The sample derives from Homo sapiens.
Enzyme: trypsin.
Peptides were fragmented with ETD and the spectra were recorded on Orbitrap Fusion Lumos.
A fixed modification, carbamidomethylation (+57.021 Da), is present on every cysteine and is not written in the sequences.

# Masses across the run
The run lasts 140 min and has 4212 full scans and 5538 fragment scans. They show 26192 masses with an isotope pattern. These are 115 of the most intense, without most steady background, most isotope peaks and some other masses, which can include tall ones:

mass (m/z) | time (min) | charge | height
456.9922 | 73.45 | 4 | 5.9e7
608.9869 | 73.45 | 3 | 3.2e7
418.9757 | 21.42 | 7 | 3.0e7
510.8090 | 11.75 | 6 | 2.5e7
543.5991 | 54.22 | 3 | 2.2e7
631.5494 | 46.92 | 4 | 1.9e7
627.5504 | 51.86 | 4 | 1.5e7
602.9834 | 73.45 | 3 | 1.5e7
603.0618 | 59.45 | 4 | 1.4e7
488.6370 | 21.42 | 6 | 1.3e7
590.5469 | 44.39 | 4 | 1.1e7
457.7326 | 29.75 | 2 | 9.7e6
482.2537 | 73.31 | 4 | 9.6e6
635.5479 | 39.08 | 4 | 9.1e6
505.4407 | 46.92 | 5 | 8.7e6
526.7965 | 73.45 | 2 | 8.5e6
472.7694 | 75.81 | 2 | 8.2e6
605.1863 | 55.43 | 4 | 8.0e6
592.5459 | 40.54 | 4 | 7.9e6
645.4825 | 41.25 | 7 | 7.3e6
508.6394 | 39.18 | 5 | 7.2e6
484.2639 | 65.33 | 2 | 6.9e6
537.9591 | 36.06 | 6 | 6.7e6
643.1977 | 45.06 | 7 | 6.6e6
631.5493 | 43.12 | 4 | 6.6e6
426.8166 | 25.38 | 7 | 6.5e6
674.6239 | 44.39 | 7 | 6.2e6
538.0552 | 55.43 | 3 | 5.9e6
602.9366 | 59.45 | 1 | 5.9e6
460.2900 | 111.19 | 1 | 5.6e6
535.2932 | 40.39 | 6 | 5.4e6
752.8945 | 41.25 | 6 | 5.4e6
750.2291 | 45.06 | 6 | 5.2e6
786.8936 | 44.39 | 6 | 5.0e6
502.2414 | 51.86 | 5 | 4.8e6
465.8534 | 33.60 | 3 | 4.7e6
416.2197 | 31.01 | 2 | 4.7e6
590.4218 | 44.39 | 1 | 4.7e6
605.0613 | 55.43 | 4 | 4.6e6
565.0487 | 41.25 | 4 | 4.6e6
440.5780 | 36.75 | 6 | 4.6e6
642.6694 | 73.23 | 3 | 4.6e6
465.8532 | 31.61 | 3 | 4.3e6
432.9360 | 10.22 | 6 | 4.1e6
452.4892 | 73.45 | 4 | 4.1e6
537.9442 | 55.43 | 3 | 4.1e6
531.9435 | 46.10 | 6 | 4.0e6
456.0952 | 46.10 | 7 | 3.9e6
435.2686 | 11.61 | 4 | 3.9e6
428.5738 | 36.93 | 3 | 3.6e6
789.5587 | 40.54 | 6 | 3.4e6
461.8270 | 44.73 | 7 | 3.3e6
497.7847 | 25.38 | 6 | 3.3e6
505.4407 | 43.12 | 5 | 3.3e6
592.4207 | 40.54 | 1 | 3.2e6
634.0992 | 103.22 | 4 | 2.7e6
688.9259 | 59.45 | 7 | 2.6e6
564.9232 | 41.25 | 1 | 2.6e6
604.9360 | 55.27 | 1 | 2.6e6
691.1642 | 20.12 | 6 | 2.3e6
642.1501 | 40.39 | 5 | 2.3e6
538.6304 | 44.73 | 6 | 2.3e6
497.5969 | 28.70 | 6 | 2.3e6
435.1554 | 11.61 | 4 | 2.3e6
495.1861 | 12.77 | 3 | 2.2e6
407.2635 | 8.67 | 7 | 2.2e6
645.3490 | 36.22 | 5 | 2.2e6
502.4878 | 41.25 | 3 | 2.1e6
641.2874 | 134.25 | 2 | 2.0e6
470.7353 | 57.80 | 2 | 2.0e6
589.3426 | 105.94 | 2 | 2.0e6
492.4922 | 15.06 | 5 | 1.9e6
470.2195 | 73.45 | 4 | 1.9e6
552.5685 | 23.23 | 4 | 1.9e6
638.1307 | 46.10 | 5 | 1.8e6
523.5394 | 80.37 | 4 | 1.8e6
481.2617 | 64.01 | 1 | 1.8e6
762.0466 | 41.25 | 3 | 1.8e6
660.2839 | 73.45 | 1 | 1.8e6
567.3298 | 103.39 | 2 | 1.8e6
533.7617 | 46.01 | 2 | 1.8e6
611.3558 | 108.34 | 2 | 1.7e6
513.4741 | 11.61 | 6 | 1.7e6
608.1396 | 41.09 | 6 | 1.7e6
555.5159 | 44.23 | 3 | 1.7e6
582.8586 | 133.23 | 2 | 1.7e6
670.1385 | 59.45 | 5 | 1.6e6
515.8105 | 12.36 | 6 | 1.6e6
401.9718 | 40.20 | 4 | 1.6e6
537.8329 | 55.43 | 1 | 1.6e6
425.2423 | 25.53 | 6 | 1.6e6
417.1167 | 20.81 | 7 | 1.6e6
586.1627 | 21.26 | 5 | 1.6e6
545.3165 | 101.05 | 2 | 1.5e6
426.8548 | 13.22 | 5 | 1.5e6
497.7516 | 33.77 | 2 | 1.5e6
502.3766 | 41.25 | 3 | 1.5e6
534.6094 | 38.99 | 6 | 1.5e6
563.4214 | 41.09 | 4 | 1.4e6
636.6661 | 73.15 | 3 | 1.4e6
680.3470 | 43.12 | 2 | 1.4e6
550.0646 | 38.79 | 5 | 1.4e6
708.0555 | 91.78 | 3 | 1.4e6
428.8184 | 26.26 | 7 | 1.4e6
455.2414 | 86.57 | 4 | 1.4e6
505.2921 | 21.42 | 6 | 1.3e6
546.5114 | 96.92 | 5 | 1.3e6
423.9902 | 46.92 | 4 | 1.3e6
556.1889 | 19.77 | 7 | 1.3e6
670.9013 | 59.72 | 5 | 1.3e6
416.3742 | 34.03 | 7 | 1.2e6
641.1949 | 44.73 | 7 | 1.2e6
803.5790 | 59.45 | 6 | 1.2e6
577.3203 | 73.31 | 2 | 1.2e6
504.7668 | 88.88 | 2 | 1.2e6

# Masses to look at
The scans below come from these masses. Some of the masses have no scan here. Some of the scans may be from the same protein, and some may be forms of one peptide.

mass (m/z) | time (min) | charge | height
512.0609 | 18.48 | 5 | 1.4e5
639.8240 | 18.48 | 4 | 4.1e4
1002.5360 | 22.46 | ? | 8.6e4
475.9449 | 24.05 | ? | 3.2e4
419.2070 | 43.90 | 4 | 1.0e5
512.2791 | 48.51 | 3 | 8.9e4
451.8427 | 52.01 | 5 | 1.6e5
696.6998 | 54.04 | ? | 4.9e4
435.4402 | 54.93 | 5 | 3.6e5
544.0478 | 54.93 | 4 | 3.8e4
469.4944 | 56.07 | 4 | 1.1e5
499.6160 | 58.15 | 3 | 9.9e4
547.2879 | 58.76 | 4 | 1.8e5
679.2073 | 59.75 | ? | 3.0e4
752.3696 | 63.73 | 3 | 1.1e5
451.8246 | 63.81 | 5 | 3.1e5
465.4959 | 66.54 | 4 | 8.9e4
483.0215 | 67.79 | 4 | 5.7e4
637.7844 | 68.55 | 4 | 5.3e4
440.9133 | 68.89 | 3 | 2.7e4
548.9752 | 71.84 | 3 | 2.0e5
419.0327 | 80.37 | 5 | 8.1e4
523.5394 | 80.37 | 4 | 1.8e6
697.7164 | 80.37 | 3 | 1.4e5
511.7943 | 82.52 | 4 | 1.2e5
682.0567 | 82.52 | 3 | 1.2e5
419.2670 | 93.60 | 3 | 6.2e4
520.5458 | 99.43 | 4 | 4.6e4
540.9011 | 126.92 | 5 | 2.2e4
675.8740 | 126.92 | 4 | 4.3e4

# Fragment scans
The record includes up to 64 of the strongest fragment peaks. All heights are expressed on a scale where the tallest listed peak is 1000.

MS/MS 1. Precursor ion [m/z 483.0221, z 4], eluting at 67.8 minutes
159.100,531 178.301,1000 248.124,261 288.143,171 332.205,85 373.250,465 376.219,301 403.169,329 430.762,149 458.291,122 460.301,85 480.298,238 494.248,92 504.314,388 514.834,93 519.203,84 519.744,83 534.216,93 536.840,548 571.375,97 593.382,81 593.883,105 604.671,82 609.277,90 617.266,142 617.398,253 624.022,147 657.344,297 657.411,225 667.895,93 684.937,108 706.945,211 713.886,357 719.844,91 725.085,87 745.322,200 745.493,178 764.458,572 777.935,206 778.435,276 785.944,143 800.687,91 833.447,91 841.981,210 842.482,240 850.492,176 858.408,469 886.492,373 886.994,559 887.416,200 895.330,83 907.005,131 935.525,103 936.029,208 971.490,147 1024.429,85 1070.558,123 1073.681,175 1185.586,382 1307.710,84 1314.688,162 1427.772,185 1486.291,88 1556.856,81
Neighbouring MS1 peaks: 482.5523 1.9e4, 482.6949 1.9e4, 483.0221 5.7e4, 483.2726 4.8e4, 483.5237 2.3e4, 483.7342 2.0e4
Peaks accounted for:
- 534.216: y4
- 159.100: z1
- 288.143: z2
- 403.169: z3
- 617.266: z5
- 745.322: z6
- 858.408: z7
- 971.490: z8
- 1070.558: z9
- 1185.586: z10
- 657.344: z11²⁺
- 713.886: z12²⁺
- 777.935: z13²⁺
- 841.981: z14²⁺
- 604.671: z15³⁺
- 248.124: c2
- 376.219: c3
- 504.314: c4
- 617.398: c5
- 745.493: c6
- 373.250: c6²⁺
- 430.762: c7²⁺
- 480.298: c8²⁺
- 536.840: c9²⁺
- 593.382: c10²⁺
- 657.411: c11²⁺
- 706.945: c12²⁺
- 764.458: c13²⁺
- 886.492: c15²⁺
- 519.203: z4+H
- 1314.688: z11+H
- 1427.772: z12+H
- 593.883: c10²⁺ M+1
- 778.435: z13²⁺ M+1
- 842.482: z14²⁺ M+1
- 886.994: c15²⁺ M+1
Proposed peptide: TEKKLKDVLLQVDDER, confident
Source protein: Myosin-9 (MYH9, P35579)

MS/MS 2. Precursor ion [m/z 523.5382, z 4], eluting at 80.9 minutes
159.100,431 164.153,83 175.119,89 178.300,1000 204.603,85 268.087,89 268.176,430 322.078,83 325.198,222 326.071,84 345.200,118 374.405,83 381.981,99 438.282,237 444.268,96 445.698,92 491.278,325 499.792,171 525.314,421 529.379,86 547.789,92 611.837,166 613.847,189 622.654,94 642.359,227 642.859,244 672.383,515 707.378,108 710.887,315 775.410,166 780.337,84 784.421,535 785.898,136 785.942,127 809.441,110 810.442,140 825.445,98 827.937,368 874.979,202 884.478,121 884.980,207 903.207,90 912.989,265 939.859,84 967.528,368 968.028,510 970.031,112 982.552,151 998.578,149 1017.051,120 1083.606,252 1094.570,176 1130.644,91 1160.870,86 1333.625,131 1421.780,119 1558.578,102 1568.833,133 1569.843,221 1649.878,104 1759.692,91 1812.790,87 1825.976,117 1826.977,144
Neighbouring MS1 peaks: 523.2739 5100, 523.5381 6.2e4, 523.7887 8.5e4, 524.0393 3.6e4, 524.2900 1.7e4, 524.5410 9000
Peaks accounted for:
- 175.119: y1
- 159.100: z1
- 345.200: z3
- 444.268: z4
- 809.441: z7
- 1094.570: z10
- 547.789: z10²⁺
- 611.837: z11²⁺
- 710.887: z13²⁺
- 784.421: z14²⁺
- 827.937: z15²⁺
- 884.478: z16²⁺
- 912.989: z17²⁺
- 268.176: c2
- 325.198: c3
- 438.282: c4
- 525.314: c5
- 672.383: c6
- 998.578: c9
- 499.792: c9²⁺
- 613.847: c11²⁺
- 642.359: c12²⁺
- 775.410: c14²⁺
- 967.528: c18²⁺
- 810.442: z7+H
- 1421.780: z13+H
- 1568.833: z14+H
- 1825.976: z17+H
- 642.859: c12²⁺ M+1
- 884.980: z16²⁺ M+1
- 968.028: c18²⁺ M+1
- 1569.843: z14+H M+1
- 1826.977: z17+H M+1
Proposed peptide: HIGISFTPKEVGEHVVSVR, confident
Source protein: Filamin-C (FLNC, Q14315)

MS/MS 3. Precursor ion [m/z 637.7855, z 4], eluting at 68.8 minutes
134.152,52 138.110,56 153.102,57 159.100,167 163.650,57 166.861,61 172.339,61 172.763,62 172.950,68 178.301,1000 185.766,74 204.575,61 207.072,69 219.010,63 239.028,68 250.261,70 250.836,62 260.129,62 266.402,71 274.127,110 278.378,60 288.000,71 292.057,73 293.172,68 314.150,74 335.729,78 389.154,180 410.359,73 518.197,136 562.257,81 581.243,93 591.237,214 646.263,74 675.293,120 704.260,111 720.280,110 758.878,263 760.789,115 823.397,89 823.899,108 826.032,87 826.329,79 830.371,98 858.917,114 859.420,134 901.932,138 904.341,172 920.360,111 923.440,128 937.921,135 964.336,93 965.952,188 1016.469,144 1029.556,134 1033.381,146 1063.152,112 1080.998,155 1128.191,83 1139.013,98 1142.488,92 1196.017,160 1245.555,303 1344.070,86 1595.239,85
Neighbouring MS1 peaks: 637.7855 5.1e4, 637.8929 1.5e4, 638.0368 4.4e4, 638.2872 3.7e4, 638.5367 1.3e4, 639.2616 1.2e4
Peaks accounted for:
- 591.237: y5
- 720.280: y6
- 920.360: y8
- 159.100: z1
- 274.127: z2
- 389.154: z3
- 518.197: z4
- 704.260: z6
- 904.341: z8
- 1033.381: z9
- 581.243: z10²⁺
- 760.789: z13²⁺
- 937.921: z16²⁺
- 675.293: c6
- 1029.556: c9
- 758.878: c13²⁺
- 823.397: c14²⁺
- 858.917: c15²⁺
- 923.440: c16²⁺
- 1016.469: c18²⁺
- 1080.998: c19²⁺
- 1196.017: c21²⁺
- 823.899: c14²⁺ M+1
- 859.420: c15²⁺ M+1
Proposed peptide: GDDQLELIKDDEKEAEEGEDDR, confident
Source protein: Heterogeneous nuclear ribonucleoproteins C1/C2 (HNRNPC, P07910) (or a close relative)

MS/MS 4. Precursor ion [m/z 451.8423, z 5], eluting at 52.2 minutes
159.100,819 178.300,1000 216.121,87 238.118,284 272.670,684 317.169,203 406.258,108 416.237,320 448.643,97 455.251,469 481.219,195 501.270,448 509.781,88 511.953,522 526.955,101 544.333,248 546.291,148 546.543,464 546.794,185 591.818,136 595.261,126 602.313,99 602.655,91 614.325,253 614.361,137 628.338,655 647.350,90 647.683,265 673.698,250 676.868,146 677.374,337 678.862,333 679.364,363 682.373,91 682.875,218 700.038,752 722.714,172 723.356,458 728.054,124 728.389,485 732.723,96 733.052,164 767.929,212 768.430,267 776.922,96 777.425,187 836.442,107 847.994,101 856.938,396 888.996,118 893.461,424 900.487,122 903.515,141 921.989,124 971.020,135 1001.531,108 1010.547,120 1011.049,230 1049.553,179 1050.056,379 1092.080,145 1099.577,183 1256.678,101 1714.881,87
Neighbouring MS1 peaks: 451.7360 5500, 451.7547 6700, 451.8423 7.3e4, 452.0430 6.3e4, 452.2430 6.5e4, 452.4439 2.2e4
Peaks accounted for:
- 159.100: z1
- 216.121: z2
- 317.169: z3
- 416.237: z4
- 544.333: z5
- 272.670: z5²⁺
- 900.487: z8
- 1001.531: z9
- 501.270: z9²⁺
- 682.373: z12²⁺
- 455.251: z12³⁺
- 511.953: z14³⁺
- 673.698: z18³⁺
- 728.054: z19³⁺
- 238.118: c2
- 481.219: c4
- 595.261: c5
- 723.356: c6
- 836.442: c7
- 893.461: c8
- 628.338: c11²⁺
- 678.862: c12²⁺
- 728.389: c13²⁺
- 776.922: c14²⁺
- 856.938: c15²⁺
- 614.325: c16³⁺
- 647.350: c17³⁺
- 1049.553: c19²⁺
- 700.038: c19³⁺
- 679.364: c12²⁺ M+1
- 1050.056: c19²⁺ M+1
Proposed peptide: GYWGNKIGKPHTVPCKVTGR, confident
Source protein: Small ribosomal subunit protein uS5 (RPS2, P15880)

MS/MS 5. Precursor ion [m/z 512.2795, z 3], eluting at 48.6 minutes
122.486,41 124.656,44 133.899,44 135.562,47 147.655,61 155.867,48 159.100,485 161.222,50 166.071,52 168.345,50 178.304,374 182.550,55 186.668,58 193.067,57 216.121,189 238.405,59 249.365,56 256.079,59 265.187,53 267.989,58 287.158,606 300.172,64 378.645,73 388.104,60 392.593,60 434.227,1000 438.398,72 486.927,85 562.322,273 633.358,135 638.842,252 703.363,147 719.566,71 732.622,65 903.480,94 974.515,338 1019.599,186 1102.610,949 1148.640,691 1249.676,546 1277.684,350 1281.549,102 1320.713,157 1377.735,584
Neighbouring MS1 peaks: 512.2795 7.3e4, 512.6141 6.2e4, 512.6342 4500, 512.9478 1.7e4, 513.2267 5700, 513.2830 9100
Peaks accounted for:
- 159.100: z1
- 216.121: z2
- 287.158: z3
- 434.227: z4
- 562.322: z5
- 633.358: z6
- 638.842: z12²⁺
- 703.363: z13²⁺
- 903.480: c8
- 974.515: c9
- 1102.610: c10
- 1249.676: c11
- 1320.713: c12
- 1377.735: c13
- 1019.599: z10+H
- 1148.640: z11+H
- 1277.684: z12+H
Proposed peptide: IEEELGSKAKFAGR, confident
Source protein: Alpha-enolase (ENO1, P06733)

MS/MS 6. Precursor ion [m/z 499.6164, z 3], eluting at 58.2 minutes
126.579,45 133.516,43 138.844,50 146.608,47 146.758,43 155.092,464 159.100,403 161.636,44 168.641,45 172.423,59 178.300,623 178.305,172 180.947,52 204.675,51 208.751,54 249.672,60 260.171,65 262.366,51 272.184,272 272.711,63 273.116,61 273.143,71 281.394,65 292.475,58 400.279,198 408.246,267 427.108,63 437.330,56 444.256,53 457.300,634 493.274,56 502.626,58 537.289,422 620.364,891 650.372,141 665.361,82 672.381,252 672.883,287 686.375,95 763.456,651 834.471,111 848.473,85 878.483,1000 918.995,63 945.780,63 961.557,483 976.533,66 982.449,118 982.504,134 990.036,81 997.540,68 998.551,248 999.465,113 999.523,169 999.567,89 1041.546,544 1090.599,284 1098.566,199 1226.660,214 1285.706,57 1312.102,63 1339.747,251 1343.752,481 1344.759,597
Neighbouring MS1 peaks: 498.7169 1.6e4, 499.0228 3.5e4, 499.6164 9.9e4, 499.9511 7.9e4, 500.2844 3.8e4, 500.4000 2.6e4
Peaks accounted for:
- 159.100: z1
- 272.184: z2
- 400.279: z3
- 457.300: z4
- 620.364: z5
- 848.473: z7
- 961.557: z8
- 1090.599: z9
- 1343.752: z11
- 672.381: z11²⁺
- 155.092: c1
- 408.246: c3
- 537.289: c4
- 650.372: c5
- 763.456: c6
- 878.483: c7
- 1041.546: c8
- 1098.566: c9
- 1226.660: c10
- 1339.747: c11
- 1344.759: z11+H
- 672.883: z11²⁺ M+1
Proposed peptide: HRPELIDYGKLR, confident
Source protein: Alpha-actinin-1 (ACTN1, P12814)

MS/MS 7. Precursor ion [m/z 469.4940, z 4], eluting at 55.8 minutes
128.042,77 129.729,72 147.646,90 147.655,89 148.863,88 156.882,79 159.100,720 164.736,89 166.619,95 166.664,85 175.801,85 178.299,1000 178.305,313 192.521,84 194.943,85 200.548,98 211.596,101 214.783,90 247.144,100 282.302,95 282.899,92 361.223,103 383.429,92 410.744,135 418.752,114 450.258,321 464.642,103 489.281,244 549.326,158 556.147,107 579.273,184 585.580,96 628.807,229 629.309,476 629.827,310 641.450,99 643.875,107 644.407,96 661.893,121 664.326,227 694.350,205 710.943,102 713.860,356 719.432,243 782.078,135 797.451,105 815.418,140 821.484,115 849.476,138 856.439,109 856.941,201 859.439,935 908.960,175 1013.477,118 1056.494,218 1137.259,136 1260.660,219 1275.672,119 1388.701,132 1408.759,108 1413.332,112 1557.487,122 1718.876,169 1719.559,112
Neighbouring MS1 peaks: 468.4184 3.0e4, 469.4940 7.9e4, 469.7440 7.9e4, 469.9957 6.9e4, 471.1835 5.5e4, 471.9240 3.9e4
Peaks accounted for:
- 159.100: z1
- 450.258: z3
- 549.326: z4
- 719.432: z6
- 410.744: z7²⁺
- 629.827: z11²⁺
- 694.350: z12²⁺
- 856.439: z15²⁺
- 361.223: c3
- 489.281: c4
- 1056.494: c9
- 579.273: c10²⁺
- 628.807: c11²⁺
- 664.326: c12²⁺
- 713.860: c13²⁺
- 859.439: c15²⁺
- 821.484: z7+H
- 1388.701: z12+H
- 856.941: z15²⁺ M+1
Proposed peptide: FVPQEM[Oxidation]GPHTVAVKYR, confident
Source protein: Filamin-C (FLNC, Q14315)

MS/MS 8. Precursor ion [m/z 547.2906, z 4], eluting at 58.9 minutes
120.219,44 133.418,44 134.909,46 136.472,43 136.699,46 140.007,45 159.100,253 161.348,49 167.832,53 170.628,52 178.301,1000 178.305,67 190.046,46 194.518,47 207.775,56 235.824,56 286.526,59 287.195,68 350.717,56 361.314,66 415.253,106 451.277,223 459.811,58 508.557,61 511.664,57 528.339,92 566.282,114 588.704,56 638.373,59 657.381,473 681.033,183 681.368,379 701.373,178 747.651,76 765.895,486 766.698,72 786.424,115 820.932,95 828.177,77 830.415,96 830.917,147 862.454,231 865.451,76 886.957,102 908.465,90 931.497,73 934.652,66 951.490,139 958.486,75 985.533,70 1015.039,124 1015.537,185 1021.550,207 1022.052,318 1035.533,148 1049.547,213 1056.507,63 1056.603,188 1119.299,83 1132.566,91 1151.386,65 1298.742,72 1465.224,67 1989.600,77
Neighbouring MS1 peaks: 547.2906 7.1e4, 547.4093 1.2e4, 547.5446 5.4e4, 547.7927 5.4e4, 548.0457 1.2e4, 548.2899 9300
Peaks accounted for:
- 159.100: z1
- 287.195: z2
- 415.253: z3
- 528.339: z4
- 657.381: z5
- 786.424: z6
- 566.282: z9²⁺
- 681.033: z17³⁺
- 1056.603: c9
- 701.373: c12²⁺
- 765.895: c13²⁺
- 830.415: c14²⁺
- 886.957: c15²⁺
- 1015.039: c17²⁺
- 985.533: z8+H
- 1132.566: z9+H
- 681.368: z17³⁺ M+1
- 830.917: c14²⁺ M+1
- 1015.537: c17²⁺ M+1
Proposed peptide: [Acetyl]-SLLNKPKSEM[Oxidation]TPEELQKR, fairly confident
Source protein: Small nuclear ribonucleoprotein Sm D2 (SNRPD2, P62316)

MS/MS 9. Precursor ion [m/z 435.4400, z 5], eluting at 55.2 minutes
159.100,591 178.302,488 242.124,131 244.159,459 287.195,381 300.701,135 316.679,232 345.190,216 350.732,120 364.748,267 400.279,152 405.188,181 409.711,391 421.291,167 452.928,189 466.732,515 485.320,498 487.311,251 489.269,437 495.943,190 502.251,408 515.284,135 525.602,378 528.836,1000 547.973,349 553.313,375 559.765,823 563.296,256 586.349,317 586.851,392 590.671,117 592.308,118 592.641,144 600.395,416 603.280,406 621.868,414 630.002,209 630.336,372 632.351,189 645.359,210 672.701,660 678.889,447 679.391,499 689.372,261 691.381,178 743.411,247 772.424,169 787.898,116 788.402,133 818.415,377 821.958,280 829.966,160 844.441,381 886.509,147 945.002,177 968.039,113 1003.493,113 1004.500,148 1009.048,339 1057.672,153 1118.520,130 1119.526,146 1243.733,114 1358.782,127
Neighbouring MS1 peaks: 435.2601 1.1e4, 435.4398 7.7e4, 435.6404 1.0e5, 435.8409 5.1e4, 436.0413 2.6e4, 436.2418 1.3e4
Peaks accounted for:
- 159.100: z1
- 287.195: z2
- 400.279: z3
- 487.311: z4
- 244.159: z4²⁺
- 600.395: z5
- 300.701: z5²⁺
- 364.748: z6²⁺
- 421.291: z7²⁺
- 485.320: z8²⁺
- 528.836: z9²⁺
- 586.349: z10²⁺
- 621.868: z11²⁺
- 678.889: z12²⁺
- 452.928: z12³⁺
- 743.411: z13²⁺
- 495.943: z13³⁺
- 547.973: z15³⁺
- 590.671: z16³⁺
- 242.124: c2
- 405.188: c3
- 632.351: c5
- 316.679: c5²⁺
- 689.372: c6
- 345.190: c6²⁺
- 818.415: c7
- 409.711: c7²⁺
- 466.732: c8²⁺
- 1003.493: c9
- 502.251: c9²⁺
- 1118.520: c10
- 559.765: c10²⁺
- 603.280: c11²⁺
- 787.898: c14²⁺
- 525.602: c14³⁺
- 844.441: c15²⁺
- 563.296: c15³⁺
- 592.308: c16³⁺
- 630.002: c17³⁺
- 672.701: c18³⁺
- 1057.672: z9+H
- 1243.733: z11+H
- 586.851: z10²⁺ M+1
- 592.641: c16³⁺ M+1
- 630.336: c17³⁺ M+1
- 679.391: z12²⁺ M+1
- 788.402: c14²⁺ M+1
- 1119.526: c10 M+1
Proposed peptide: SHYKVGENADSQIKLSIKR, confident
Source protein: Histone H1.0 (H1-0, P07305)

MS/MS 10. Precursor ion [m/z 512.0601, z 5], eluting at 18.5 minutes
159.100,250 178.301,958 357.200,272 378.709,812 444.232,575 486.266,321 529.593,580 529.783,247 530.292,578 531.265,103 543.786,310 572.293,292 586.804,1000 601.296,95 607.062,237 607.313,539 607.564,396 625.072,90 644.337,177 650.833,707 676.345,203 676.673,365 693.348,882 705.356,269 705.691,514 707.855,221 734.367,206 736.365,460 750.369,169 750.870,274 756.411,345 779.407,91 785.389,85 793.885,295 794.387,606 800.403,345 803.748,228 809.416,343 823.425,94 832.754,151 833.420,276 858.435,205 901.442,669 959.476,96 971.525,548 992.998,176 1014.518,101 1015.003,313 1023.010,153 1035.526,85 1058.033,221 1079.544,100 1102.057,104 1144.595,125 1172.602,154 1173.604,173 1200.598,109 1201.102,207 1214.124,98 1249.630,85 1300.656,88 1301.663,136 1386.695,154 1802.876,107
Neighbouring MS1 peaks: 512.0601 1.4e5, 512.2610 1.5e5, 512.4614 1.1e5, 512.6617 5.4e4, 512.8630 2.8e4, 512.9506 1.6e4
Peaks accounted for:
- 159.100: z1
- 357.200: z3
- 444.232: z4
- 531.265: z5
- 756.411: z7
- 378.709: z7²⁺
- 543.786: z10²⁺
- 572.293: z11²⁺
- 693.348: z13²⁺
- 750.369: z14²⁺
- 793.885: z15²⁺
- 529.593: z15³⁺
- 676.673: z19³⁺
- 530.292: c5
- 644.337: c6
- 971.525: c9
- 486.266: c9²⁺
- 529.783: c10²⁺
- 1172.602: c11
- 586.804: c11²⁺
- 1300.656: c12
- 650.833: c12²⁺
- 707.855: c13²⁺
- 736.365: c14²⁺
- 901.442: c17²⁺
- 601.296: c17³⁺
- 676.345: c19³⁺
- 705.356: c20³⁺
- 734.367: c21³⁺
- 959.476: z9+H
- 1144.595: z11+H
- 1386.695: z13+H
- 705.691: c20³⁺ M+1
- 750.870: z14²⁺ M+1
- 1173.604: c11 M+1
- 1301.663: c12 M+1
Proposed peptide: DTPAKNAQKSNQNGKDSKPSSTPR, confident
Source protein: Nucleophosmin (NPM1, P06748)

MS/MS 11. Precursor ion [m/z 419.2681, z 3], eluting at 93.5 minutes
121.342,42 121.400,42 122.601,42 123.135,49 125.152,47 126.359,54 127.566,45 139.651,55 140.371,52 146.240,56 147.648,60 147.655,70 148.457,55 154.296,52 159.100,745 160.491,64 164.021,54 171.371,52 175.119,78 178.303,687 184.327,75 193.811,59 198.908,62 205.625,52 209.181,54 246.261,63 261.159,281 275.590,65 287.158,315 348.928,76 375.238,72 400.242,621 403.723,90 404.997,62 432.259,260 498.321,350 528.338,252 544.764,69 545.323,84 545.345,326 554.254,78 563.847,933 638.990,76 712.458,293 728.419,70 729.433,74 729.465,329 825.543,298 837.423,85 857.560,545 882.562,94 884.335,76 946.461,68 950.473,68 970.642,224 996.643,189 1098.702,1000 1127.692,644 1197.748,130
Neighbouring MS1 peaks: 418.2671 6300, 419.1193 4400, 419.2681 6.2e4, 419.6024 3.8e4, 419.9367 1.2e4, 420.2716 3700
Peaks accounted for:
- 175.119: y1
- 159.100: z1
- 287.158: z2
- 400.242: z3
- 528.338: z4
- 712.458: z6
- 825.543: z7
- 882.562: z8
- 563.847: z10²⁺
- 375.238: c3
- 432.259: c4
- 545.345: c5
- 729.465: c7
- 857.560: c8
- 970.642: c9
- 1098.702: c10
- 1127.692: z10+H
Proposed peptide: LFPGLAIKIQR, confident
Source protein: Kinesin-like protein KIF2C (KIF2C, Q99661)

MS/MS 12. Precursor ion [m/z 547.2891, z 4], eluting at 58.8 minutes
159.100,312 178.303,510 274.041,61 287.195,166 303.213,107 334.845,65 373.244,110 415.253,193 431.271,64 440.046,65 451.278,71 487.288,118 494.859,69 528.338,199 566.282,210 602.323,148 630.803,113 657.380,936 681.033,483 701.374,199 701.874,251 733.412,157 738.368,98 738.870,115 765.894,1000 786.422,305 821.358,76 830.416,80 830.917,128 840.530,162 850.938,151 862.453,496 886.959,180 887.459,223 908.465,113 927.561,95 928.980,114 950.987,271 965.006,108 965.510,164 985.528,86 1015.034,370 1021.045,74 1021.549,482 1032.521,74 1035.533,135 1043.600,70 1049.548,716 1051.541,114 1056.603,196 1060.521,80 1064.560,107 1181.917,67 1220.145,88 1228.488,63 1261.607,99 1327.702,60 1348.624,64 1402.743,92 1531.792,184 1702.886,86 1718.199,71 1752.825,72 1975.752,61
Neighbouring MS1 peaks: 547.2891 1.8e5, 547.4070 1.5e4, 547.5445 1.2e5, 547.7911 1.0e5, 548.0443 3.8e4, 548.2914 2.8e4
Same precursor as scan 8 and at about the same time. Shared peaks include that scan's z1, z2, z3, z4, z5, z6, z9²⁺ and z17³⁺.
Peaks accounted for:
- 303.213: y2
- 431.271: y3
- 159.100: z1
- 287.195: z2
- 415.253: z3
- 528.338: z4
- 657.380: z5
- 786.422: z6
- 566.282: z9²⁺
- 630.803: z10²⁺
- 738.368: z12²⁺
- 850.938: z14²⁺
- 1021.045: z17²⁺
- 681.033: z17³⁺
- 373.244: c3
- 487.288: c4
- 840.530: c7
- 927.561: c8
- 1056.603: c9
- 602.323: c10²⁺
- 701.374: c12²⁺
- 765.894: c13²⁺
- 830.416: c14²⁺
- 886.959: c15²⁺
- 950.987: c16²⁺
- 1015.034: c17²⁺
- 985.528: z8+H
- 1261.607: z10+H
- 701.874: c12²⁺ M+1
- 738.870: z12²⁺ M+1
- 830.917: c14²⁺ M+1
- 887.459: c15²⁺ M+1
Proposed peptide: [Acetyl]-SLLNKPKSEM[Oxidation]TPEELQKR, fairly confident
Source protein: Small nuclear ribonucleoprotein Sm D2 (SNRPD2, P62316)

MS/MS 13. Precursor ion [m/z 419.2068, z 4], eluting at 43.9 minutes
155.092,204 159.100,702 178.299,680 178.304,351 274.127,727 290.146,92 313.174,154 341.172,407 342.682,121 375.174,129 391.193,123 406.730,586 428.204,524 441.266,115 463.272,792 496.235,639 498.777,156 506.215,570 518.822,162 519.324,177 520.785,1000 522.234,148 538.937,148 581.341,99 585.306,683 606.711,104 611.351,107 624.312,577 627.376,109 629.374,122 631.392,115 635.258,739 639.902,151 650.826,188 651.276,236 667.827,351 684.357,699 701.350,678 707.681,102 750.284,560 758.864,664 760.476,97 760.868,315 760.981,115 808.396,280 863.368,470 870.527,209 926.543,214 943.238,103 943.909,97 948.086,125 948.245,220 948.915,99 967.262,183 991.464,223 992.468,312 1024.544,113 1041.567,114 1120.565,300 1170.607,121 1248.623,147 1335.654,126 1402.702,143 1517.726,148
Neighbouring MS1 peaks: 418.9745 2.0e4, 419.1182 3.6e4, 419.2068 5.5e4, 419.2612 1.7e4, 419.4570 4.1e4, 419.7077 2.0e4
Peaks accounted for:
- 290.146: y2
- 391.193: y3
- 522.234: y4
- 651.276: y5
- 159.100: z1
- 274.127: z2
- 375.174: z3
- 506.215: z4
- 635.258: z5
- 750.284: z6
- 863.368: z7
- 991.464: z8
- 496.235: z8²⁺
- 624.312: z10²⁺
- 667.827: z11²⁺
- 760.868: z12²⁺
- 155.092: c1
- 341.172: c2
- 428.204: c3
- 684.357: c5
- 342.682: c5²⁺
- 406.730: c6²⁺
- 463.272: c7²⁺
- 520.785: c8²⁺
- 585.306: c9²⁺
- 650.826: c10²⁺
- 701.350: c11²⁺
- 758.864: c12²⁺
- 992.468: z8+H
- 1120.565: z9+H
- 1248.623: z10+H
- 1335.654: z11+H
Proposed peptide: HWSQKKLDEMTDR, confident
Source protein: Probable ATP-dependent RNA helicase DDX23 (DDX23, Q9BUQ8)

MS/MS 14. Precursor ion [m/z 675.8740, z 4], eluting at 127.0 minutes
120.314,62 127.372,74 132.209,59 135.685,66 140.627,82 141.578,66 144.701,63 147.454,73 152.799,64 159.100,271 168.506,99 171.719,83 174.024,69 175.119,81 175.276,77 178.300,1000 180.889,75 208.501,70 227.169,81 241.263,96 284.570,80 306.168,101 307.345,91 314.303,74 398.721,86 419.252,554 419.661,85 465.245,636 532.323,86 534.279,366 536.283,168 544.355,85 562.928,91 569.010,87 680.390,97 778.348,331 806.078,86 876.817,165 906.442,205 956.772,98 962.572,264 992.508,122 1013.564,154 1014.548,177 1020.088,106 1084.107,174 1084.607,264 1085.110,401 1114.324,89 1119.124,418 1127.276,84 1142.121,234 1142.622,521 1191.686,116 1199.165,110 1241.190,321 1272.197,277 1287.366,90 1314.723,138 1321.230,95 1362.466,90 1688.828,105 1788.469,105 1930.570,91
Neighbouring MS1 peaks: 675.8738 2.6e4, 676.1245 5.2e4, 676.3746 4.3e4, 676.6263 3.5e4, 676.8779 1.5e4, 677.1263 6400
Peaks accounted for:
- 175.119: y1
- 159.100: z1
- 306.168: z2
- 419.252: z3
- 534.279: z4
- 778.348: z6
- 906.442: z7
- 680.390: z11²⁺
- 1119.124: z19²⁺
- 465.245: c4
- 536.283: c5
- 962.572: c17²⁺
- 1020.088: c18²⁺
- 1084.607: c19²⁺
- 1142.121: c20²⁺
- 1272.197: c22²⁺
- 1085.110: c19²⁺ M+1
- 1142.622: c20²⁺ M+1
Proposed peptide: GFDKAYVVLGQFLVLKKDEDLFR, fairly confident
Source protein: Barrier-to-autointegration factor (BANF1, O75531)

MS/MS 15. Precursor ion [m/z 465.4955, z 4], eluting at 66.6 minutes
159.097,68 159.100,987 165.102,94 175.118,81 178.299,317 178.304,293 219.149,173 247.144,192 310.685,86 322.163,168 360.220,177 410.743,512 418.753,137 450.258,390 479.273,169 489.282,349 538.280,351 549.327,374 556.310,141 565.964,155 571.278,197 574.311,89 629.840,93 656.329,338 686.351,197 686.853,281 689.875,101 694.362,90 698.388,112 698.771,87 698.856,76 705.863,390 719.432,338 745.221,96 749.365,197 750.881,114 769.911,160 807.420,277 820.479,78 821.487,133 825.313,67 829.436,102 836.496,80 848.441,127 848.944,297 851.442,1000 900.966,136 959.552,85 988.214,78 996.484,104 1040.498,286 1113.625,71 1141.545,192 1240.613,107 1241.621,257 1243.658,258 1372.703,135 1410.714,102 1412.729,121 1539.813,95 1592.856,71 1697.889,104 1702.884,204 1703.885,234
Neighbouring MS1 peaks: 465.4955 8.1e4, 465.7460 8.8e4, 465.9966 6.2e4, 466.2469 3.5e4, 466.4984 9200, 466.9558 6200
Compared with scan 7, the neutral mass is about 15.99 Da lighter. Shared peaks include that scan's c4, z1, z3, z4, z6 and z7²⁺. Shifted by that mass, divided by the ion's charge: that scan's c9 to 1040.498, c10²⁺ to 571.278, c12²⁺ to 656.329, c13²⁺ to 705.863, c15²⁺ to 851.442.
Peaks accounted for:
- 175.118: y1
- 836.496: y7
- 159.100: z1
- 322.163: z2
- 450.258: z3
- 549.327: z4
- 310.685: z5²⁺
- 719.432: z6
- 360.220: z6²⁺
- 820.479: z7
- 410.743: z7²⁺
- 479.273: z8²⁺
- 556.310: z10²⁺
- 686.351: z12²⁺
- 848.441: z15²⁺
- 565.964: z15³⁺
- 165.102: c1
- 489.282: c4
- 749.365: c6
- 1040.498: c9
- 1141.545: c10
- 571.278: c10²⁺
- 1240.613: c11
- 656.329: c12²⁺
- 1410.714: c13
- 705.863: c13²⁺
- 769.911: c14²⁺
- 851.442: c15²⁺
- 821.487: z7+H
- 1243.658: z11+H
- 1372.703: z12+H
- 686.853: z12²⁺ M+1
Proposed peptide: FVPQEMGPHTVAVKYR, confident
Source protein: Filamin-C (FLNC, Q14315)

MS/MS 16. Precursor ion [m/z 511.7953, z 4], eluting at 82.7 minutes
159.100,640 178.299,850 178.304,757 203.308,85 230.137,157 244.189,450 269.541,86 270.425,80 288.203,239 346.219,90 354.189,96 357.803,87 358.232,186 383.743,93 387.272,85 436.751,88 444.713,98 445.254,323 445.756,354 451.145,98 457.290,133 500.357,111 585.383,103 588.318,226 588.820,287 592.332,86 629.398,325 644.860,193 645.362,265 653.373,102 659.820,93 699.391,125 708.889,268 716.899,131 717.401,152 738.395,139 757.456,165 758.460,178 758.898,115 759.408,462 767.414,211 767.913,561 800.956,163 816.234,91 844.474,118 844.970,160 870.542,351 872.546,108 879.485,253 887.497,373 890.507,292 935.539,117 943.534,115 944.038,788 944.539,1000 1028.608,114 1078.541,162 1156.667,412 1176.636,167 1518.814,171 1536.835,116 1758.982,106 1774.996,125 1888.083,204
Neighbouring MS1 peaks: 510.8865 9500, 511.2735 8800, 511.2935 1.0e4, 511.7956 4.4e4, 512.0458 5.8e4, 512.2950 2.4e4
Peaks accounted for:
- 159.100: z1
- 230.137: z2
- 358.232: z3
- 592.332: z5
- 445.254: z8²⁺
- 588.318: z11²⁺
- 644.860: z12²⁺
- 708.889: z13²⁺
- 879.485: z16²⁺
- 943.534: z17²⁺
- 288.203: c3
- 387.272: c4
- 500.357: c5
- 629.398: c6
- 757.456: c7
- 870.542: c8
- 1028.608: c10
- 1156.667: c11
- 800.956: c15²⁺
- 844.474: c16²⁺
- 944.038: c18²⁺
- 890.507: z8+H
- 1176.636: z11+H
- 1758.982: z16+H
- 445.756: z8²⁺ M+1
- 588.820: z11²⁺ M+1
- 645.362: z12²⁺ M+1
- 844.970: c16²⁺ M+1
- 944.539: c18²⁺ M+1
Proposed peptide: AAKVLEQLTGQTPVFSKAR, confident
Source protein: Large ribosomal subunit protein uL5 (RPL11, P62913)

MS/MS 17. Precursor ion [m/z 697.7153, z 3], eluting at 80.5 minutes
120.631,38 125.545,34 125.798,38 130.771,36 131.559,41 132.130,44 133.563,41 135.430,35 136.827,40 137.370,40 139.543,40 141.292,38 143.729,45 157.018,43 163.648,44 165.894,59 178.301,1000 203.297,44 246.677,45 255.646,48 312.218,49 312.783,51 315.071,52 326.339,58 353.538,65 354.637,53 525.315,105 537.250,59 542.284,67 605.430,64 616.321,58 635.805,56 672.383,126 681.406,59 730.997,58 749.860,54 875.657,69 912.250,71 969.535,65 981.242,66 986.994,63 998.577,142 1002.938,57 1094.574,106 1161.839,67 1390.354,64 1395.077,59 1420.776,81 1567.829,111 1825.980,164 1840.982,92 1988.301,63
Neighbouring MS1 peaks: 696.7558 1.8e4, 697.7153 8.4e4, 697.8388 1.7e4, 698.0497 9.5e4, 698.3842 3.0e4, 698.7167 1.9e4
The same neutral mass as scan 2, at another charge and at about the same time. Shared peaks include scan 2's c5, c6, c9 and z10.
Peaks accounted for:
- 1840.982: y17
- 1094.574: z10
- 1420.776: z13
- 1567.829: z14
- 969.535: z18²⁺
- 525.315: c5
- 672.383: c6
- 998.577: c9
- 681.406: z6+H
- 1825.980: z17+H
Proposed peptide: HIGISFTPKEVGEHVVSVR, tentative
Source protein: Filamin-C (FLNC, Q14315), if the peptide is right

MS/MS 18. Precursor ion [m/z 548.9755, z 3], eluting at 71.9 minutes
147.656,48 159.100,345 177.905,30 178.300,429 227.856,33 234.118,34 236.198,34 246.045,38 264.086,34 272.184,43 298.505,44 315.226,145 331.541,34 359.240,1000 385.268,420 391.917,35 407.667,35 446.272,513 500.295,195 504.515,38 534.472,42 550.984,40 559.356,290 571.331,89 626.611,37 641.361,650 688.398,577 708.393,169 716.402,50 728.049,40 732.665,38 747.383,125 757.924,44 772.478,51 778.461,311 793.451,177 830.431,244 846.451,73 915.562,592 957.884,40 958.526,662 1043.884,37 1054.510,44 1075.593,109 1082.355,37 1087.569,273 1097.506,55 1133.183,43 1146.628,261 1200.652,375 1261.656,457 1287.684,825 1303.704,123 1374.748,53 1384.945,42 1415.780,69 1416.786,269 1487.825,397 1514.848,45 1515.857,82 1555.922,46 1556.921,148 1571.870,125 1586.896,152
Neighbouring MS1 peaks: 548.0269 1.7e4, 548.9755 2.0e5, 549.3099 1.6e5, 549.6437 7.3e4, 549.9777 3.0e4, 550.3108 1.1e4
Peaks accounted for:
- 747.383: y6
- 846.451: y7
- 1303.704: y11
- 159.100: z1
- 272.184: z2
- 385.268: z3
- 500.295: z4
- 571.331: z5
- 830.431: z7
- 958.526: z8
- 1087.569: z9
- 1200.652: z10
- 1287.684: z11
- 1415.780: z12
- 708.393: z12²⁺
- 1514.848: z13
- 757.924: z13²⁺
- 359.240: c3
- 446.272: c4
- 559.356: c5
- 688.398: c6
- 915.562: c8
- 1075.593: c9
- 1146.628: c10
- 1261.656: c11
- 1374.748: c12
- 1487.825: c13
- 1416.786: z12+H
- 1515.857: z13+H
Proposed peptide: NVKSLEKVCADLIR, confident
Source protein: Small ribosomal subunit protein uS10 (RPS20, P60866)

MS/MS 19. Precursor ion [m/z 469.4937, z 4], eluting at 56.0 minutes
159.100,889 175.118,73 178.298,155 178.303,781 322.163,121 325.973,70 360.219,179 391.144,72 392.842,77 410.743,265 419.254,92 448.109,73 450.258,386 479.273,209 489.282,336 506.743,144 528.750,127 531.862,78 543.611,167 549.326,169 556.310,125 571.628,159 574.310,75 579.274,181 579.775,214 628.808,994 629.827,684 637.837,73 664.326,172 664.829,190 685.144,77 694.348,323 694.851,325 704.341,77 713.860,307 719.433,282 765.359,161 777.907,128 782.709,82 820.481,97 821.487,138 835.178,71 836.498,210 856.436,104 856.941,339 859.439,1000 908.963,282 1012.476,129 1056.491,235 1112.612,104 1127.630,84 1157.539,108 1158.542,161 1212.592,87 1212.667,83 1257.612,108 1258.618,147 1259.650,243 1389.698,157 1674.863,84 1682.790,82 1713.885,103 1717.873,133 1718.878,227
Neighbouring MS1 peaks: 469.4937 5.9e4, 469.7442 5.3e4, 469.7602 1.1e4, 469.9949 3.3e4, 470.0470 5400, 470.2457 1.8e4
The same precursor as scan 7 and at about the same time. The peaks in common include scan 7's z1, z3, z4, z6, z7²⁺, z11²⁺, z12²⁺ and z15²⁺.
Peaks accounted for:
- 175.118: y1
- 836.498: y7
- 1127.630: y10
- 159.100: z1
- 322.163: z2
- 450.258: z3
- 549.326: z4
- 719.433: z6
- 360.219: z6²⁺
- 820.481: z7
- 410.743: z7²⁺
- 479.273: z8²⁺
- 556.310: z10²⁺
- 629.827: z11²⁺
- 694.348: z12²⁺
- 856.436: z15²⁺
- 489.282: c4
- 765.359: c6
- 1056.491: c9
- 528.750: c9²⁺
- 1157.539: c10
- 579.274: c10²⁺
- 628.808: c11²⁺
- 664.326: c12²⁺
- 713.860: c13²⁺
- 777.907: c14²⁺
- 1717.873: c15
- 859.439: c15²⁺
- 821.487: z7+H
- 1259.650: z11+H
- 579.775: c10²⁺ M+1
- 664.829: c12²⁺ M+1
- 694.851: z12²⁺ M+1
- 1718.878: c15 M+1
Proposed peptide: FVPQEM[Oxidation]GPHTVAVKYR, confident
Source protein: Filamin-C (FLNC, Q14315)

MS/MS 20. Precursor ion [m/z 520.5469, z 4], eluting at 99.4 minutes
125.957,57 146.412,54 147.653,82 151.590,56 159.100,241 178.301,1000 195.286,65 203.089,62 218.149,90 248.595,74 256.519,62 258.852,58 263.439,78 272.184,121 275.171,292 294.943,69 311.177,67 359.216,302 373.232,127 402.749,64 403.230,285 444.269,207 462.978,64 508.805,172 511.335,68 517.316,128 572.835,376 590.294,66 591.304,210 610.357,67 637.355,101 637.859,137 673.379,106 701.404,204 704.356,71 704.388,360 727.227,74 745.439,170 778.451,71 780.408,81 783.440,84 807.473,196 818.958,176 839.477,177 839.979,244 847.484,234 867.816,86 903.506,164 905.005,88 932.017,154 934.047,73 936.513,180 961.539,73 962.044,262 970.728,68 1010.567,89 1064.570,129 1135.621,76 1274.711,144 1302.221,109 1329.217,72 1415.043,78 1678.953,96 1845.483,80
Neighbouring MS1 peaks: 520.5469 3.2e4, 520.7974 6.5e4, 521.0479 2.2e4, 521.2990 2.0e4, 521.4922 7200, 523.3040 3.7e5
Peaks accounted for:
- 159.100: z1
- 272.184: z2
- 373.232: z3
- 444.269: z4
- 591.304: z5
- 704.388: z6
- 508.805: z9²⁺
- 572.835: z10²⁺
- 637.355: z11²⁺
- 701.404: z12²⁺
- 839.477: z14²⁺
- 932.017: z16²⁺
- 218.149: c2
- 275.171: c3
- 403.230: c4
- 807.473: c7
- 936.513: c8
- 1064.570: c9
- 745.439: c13²⁺
- 818.958: c14²⁺
- 905.005: c16²⁺
- 961.539: c17²⁺
- 1274.711: z11+H
- 1678.953: z14+H
- 637.859: z11²⁺ M+1
- 839.979: z14²⁺ M+1
Proposed peptide: TVGQLYKEQLAKLM[Oxidation]ATLR, fairly confident
Source protein: Myosin-9 (MYH9, P35579)

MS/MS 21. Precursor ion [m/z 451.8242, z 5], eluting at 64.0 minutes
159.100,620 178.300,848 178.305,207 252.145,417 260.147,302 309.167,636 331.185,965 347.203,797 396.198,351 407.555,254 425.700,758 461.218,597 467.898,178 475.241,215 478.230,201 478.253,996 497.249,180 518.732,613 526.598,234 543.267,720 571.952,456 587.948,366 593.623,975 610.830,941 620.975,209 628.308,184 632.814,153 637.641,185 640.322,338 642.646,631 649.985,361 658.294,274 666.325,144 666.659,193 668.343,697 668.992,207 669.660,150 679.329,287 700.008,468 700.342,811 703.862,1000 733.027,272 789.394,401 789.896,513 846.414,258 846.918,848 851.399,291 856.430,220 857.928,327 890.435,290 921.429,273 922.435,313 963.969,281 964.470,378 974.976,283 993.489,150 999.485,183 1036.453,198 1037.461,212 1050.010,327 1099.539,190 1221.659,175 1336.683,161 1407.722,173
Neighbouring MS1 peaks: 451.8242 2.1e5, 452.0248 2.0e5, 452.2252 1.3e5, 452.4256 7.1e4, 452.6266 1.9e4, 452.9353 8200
Peaks accounted for:
- 347.203: y3
- 159.100: z1
- 260.147: z2
- 331.185: z3
- 478.253: z4
- 679.329: z6
- 425.700: z8²⁺
- 921.429: z9
- 461.218: z9²⁺
- 1036.453: z10
- 518.732: z10²⁺
- 571.952: z16³⁺
- 620.975: z17³⁺
- 649.985: z18³⁺
- 668.992: z19³⁺
- 252.145: c2
- 309.167: c3
- 396.198: c4
- 543.267: c5
- 658.294: c6
- 856.430: c8
- 993.489: c9
- 497.249: c9²⁺
- 610.830: c11²⁺
- 407.555: c11³⁺
- 668.343: c12²⁺
- 703.862: c13²⁺
- 789.394: c15²⁺
- 526.598: c15³⁺
- 846.414: c16²⁺
- 593.623: c17³⁺
- 642.646: c18³⁺
- 666.325: c19³⁺
- 700.008: c20³⁺
- 851.399: z8+H
- 922.435: z9+H
- 1037.461: z10+H
- 666.659: c19³⁺ M+1
- 700.342: c20³⁺ M+1
- 789.896: c15²⁺ M+1
Proposed peptide: HPGSFDVVHVKDANGNSFATR, confident
Source protein: Small ribosomal subunit protein eS4, X isoform (RPS4X, P62701) (or a close relative)

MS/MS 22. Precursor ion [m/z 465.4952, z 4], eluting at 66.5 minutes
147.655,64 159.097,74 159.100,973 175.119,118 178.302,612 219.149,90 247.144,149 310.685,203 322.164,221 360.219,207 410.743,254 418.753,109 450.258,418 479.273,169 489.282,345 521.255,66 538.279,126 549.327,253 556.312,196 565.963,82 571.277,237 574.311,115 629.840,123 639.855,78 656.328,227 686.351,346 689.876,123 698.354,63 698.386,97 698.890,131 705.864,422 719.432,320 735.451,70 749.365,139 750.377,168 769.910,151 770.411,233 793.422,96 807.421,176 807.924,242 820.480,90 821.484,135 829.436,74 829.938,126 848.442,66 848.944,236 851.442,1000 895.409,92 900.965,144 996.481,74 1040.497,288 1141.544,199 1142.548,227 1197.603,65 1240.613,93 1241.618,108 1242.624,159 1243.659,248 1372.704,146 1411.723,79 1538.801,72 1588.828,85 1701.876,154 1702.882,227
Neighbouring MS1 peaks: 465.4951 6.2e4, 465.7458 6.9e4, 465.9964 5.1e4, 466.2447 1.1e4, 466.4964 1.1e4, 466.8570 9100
Same precursor as scan 15 and at about the same time. The peaks in common include scan 15's z6²⁺, z7, z7²⁺, z8²⁺, z10²⁺, z12²⁺, z15²⁺ and z15³⁺.
Peaks accounted for:
- 175.119: y1
- 735.451: y6
- 159.100: z1
- 322.164: z2
- 450.258: z3
- 549.327: z4
- 310.685: z5²⁺
- 719.432: z6
- 360.219: z6²⁺
- 820.480: z7
- 410.743: z7²⁺
- 479.273: z8²⁺
- 556.312: z10²⁺
- 686.351: z12²⁺
- 750.377: z13²⁺
- 848.442: z15²⁺
- 565.963: z15³⁺
- 489.282: c4
- 749.365: c6
- 1040.497: c9
- 1141.544: c10
- 571.277: c10²⁺
- 1240.613: c11
- 656.328: c12²⁺
- 705.864: c13²⁺
- 1538.801: c14
- 769.910: c14²⁺
- 1701.876: c15
- 851.442: c15²⁺
- 821.484: z7+H
- 1243.659: z11+H
- 1372.704: z12+H
- 770.411: c14²⁺ M+1
- 1142.548: c10 M+1
- 1241.618: c11 M+1
- 1242.624: c11 M+2
- 1702.882: c15 M+1
Proposed peptide: FVPQEMGPHTVAVKYR, confident
Source protein: Filamin-C (FLNC, Q14315)

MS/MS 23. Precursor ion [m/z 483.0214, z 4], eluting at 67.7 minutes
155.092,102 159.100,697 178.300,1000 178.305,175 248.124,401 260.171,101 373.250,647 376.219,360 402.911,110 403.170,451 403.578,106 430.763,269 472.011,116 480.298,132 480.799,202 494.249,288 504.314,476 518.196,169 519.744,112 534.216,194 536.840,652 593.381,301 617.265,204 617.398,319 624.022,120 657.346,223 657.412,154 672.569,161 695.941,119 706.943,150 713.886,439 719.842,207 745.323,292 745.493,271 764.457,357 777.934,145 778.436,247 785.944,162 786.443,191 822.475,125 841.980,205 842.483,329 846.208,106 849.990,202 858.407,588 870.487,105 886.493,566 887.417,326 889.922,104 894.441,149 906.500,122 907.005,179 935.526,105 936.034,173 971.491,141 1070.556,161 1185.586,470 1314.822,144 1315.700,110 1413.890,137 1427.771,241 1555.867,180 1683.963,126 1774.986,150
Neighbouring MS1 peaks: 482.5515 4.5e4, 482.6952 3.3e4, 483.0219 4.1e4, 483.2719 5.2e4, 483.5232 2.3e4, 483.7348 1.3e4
The same precursor as scan 1 and at about the same time. Shared peaks include scan 1's z7, z8, z9, z10, z11²⁺, z12²⁺, z13²⁺ and z14²⁺.
Peaks accounted for:
- 534.216: y4
- 159.100: z1
- 403.170: z3
- 518.196: z4
- 617.265: z5
- 745.323: z6
- 858.407: z7
- 971.491: z8
- 1070.556: z9
- 1185.586: z10
- 657.346: z11²⁺
- 713.886: z12²⁺
- 777.934: z13²⁺
- 841.980: z14²⁺
- 906.500: z15²⁺
- 248.124: c2
- 376.219: c3
- 504.314: c4
- 617.398: c5
- 745.493: c6
- 373.250: c6²⁺
- 430.763: c7²⁺
- 480.298: c8²⁺
- 536.840: c9²⁺
- 593.381: c10²⁺
- 657.412: c11²⁺
- 706.943: c12²⁺
- 764.457: c13²⁺
- 886.493: c15²⁺
- 1427.771: z12+H
- 1555.867: z13+H
- 1683.963: z14+H
- 778.436: z13²⁺ M+1
- 842.483: z14²⁺ M+1
- 907.005: z15²⁺ M+1
Proposed peptide: TEKKLKDVLLQVDDER, confident
Source protein: Myosin-9 (MYH9, P35579)

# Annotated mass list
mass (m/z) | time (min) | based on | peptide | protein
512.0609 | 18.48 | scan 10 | DTPAKNAQKSNQNGKDSKPSSTPR | NPM1
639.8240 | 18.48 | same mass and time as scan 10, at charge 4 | DTPAKNAQKSNQNGKDSKPSSTPR | NPM1
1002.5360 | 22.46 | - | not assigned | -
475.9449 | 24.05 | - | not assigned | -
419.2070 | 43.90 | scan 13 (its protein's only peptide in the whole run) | HWSQKKLDEMTDR | DDX23 (rests on one peptide)
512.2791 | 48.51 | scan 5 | IEEELGSKAKFAGR | ENO1
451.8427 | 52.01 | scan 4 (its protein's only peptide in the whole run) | GYWGNKIGKPHTVPCKVTGR | RPS2 (rests on one peptide)
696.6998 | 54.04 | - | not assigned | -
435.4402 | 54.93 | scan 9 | SHYKVGENADSQIKLSIKR | H1-0
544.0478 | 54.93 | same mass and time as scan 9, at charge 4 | SHYKVGENADSQIKLSIKR | H1-0
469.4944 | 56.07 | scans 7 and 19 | FVPQEM[Oxidation]GPHTVAVKYR | FLNC
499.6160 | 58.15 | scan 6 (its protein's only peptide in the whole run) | HRPELIDYGKLR | ACTN1 (rests on one peptide)
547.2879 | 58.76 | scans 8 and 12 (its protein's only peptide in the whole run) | [Acetyl]-SLLNKPKSEM[Oxidation]TPEELQKR | SNRPD2 (rests on one peptide)
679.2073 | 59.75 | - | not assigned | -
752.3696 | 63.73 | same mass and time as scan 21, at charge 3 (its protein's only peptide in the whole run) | HPGSFDVVHVKDANGNSFATR | RPS4X (or a close relative) (rests on one peptide)
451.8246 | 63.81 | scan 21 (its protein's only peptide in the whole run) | HPGSFDVVHVKDANGNSFATR | RPS4X (or a close relative) (rests on one peptide)
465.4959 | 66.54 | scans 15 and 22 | FVPQEMGPHTVAVKYR | FLNC
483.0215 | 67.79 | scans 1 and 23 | TEKKLKDVLLQVDDER | MYH9
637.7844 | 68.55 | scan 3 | GDDQLELIKDDEKEAEEGEDDR | HNRNPC (or a close relative)
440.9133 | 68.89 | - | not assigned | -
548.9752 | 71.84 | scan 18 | NVKSLEKVCADLIR | RPS20
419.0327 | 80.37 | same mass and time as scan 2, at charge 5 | HIGISFTPKEVGEHVVSVR | FLNC
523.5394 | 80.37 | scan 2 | HIGISFTPKEVGEHVVSVR | FLNC
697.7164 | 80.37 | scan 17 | HIGISFTPKEVGEHVVSVR (uncertain) | FLNC, if the peptide is right
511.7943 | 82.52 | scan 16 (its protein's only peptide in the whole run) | AAKVLEQLTGQTPVFSKAR | RPL11 (rests on one peptide)
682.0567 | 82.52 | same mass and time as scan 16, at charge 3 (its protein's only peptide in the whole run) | AAKVLEQLTGQTPVFSKAR | RPL11 (rests on one peptide)
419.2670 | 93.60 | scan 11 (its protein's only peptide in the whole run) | LFPGLAIKIQR | KIF2C (rests on one peptide)
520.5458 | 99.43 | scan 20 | TVGQLYKEQLAKLM[Oxidation]ATLR | MYH9
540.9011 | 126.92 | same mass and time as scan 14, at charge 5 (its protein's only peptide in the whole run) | GFDKAYVVLGQFLVLKKDEDLFR | BANF1 (rests on one peptide)
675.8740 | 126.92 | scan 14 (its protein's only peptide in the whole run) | GFDKAYVVLGQFLVLKKDEDLFR | BANF1 (rests on one peptide)

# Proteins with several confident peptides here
- Scans 1, 20 and 23: 2 peptides of Myosin-9 (MYH9, P35579). These scans cover residues 645-662 and 1840-1855 of its 1960 residues.
- Scans 2, 7, 15, 19 and 22: 2 peptides of Filamin-C (FLNC, Q14315). These scans cover residues 2000-2018 and 2278-2293 of its 2725 residues. Scan 17 may belong here too.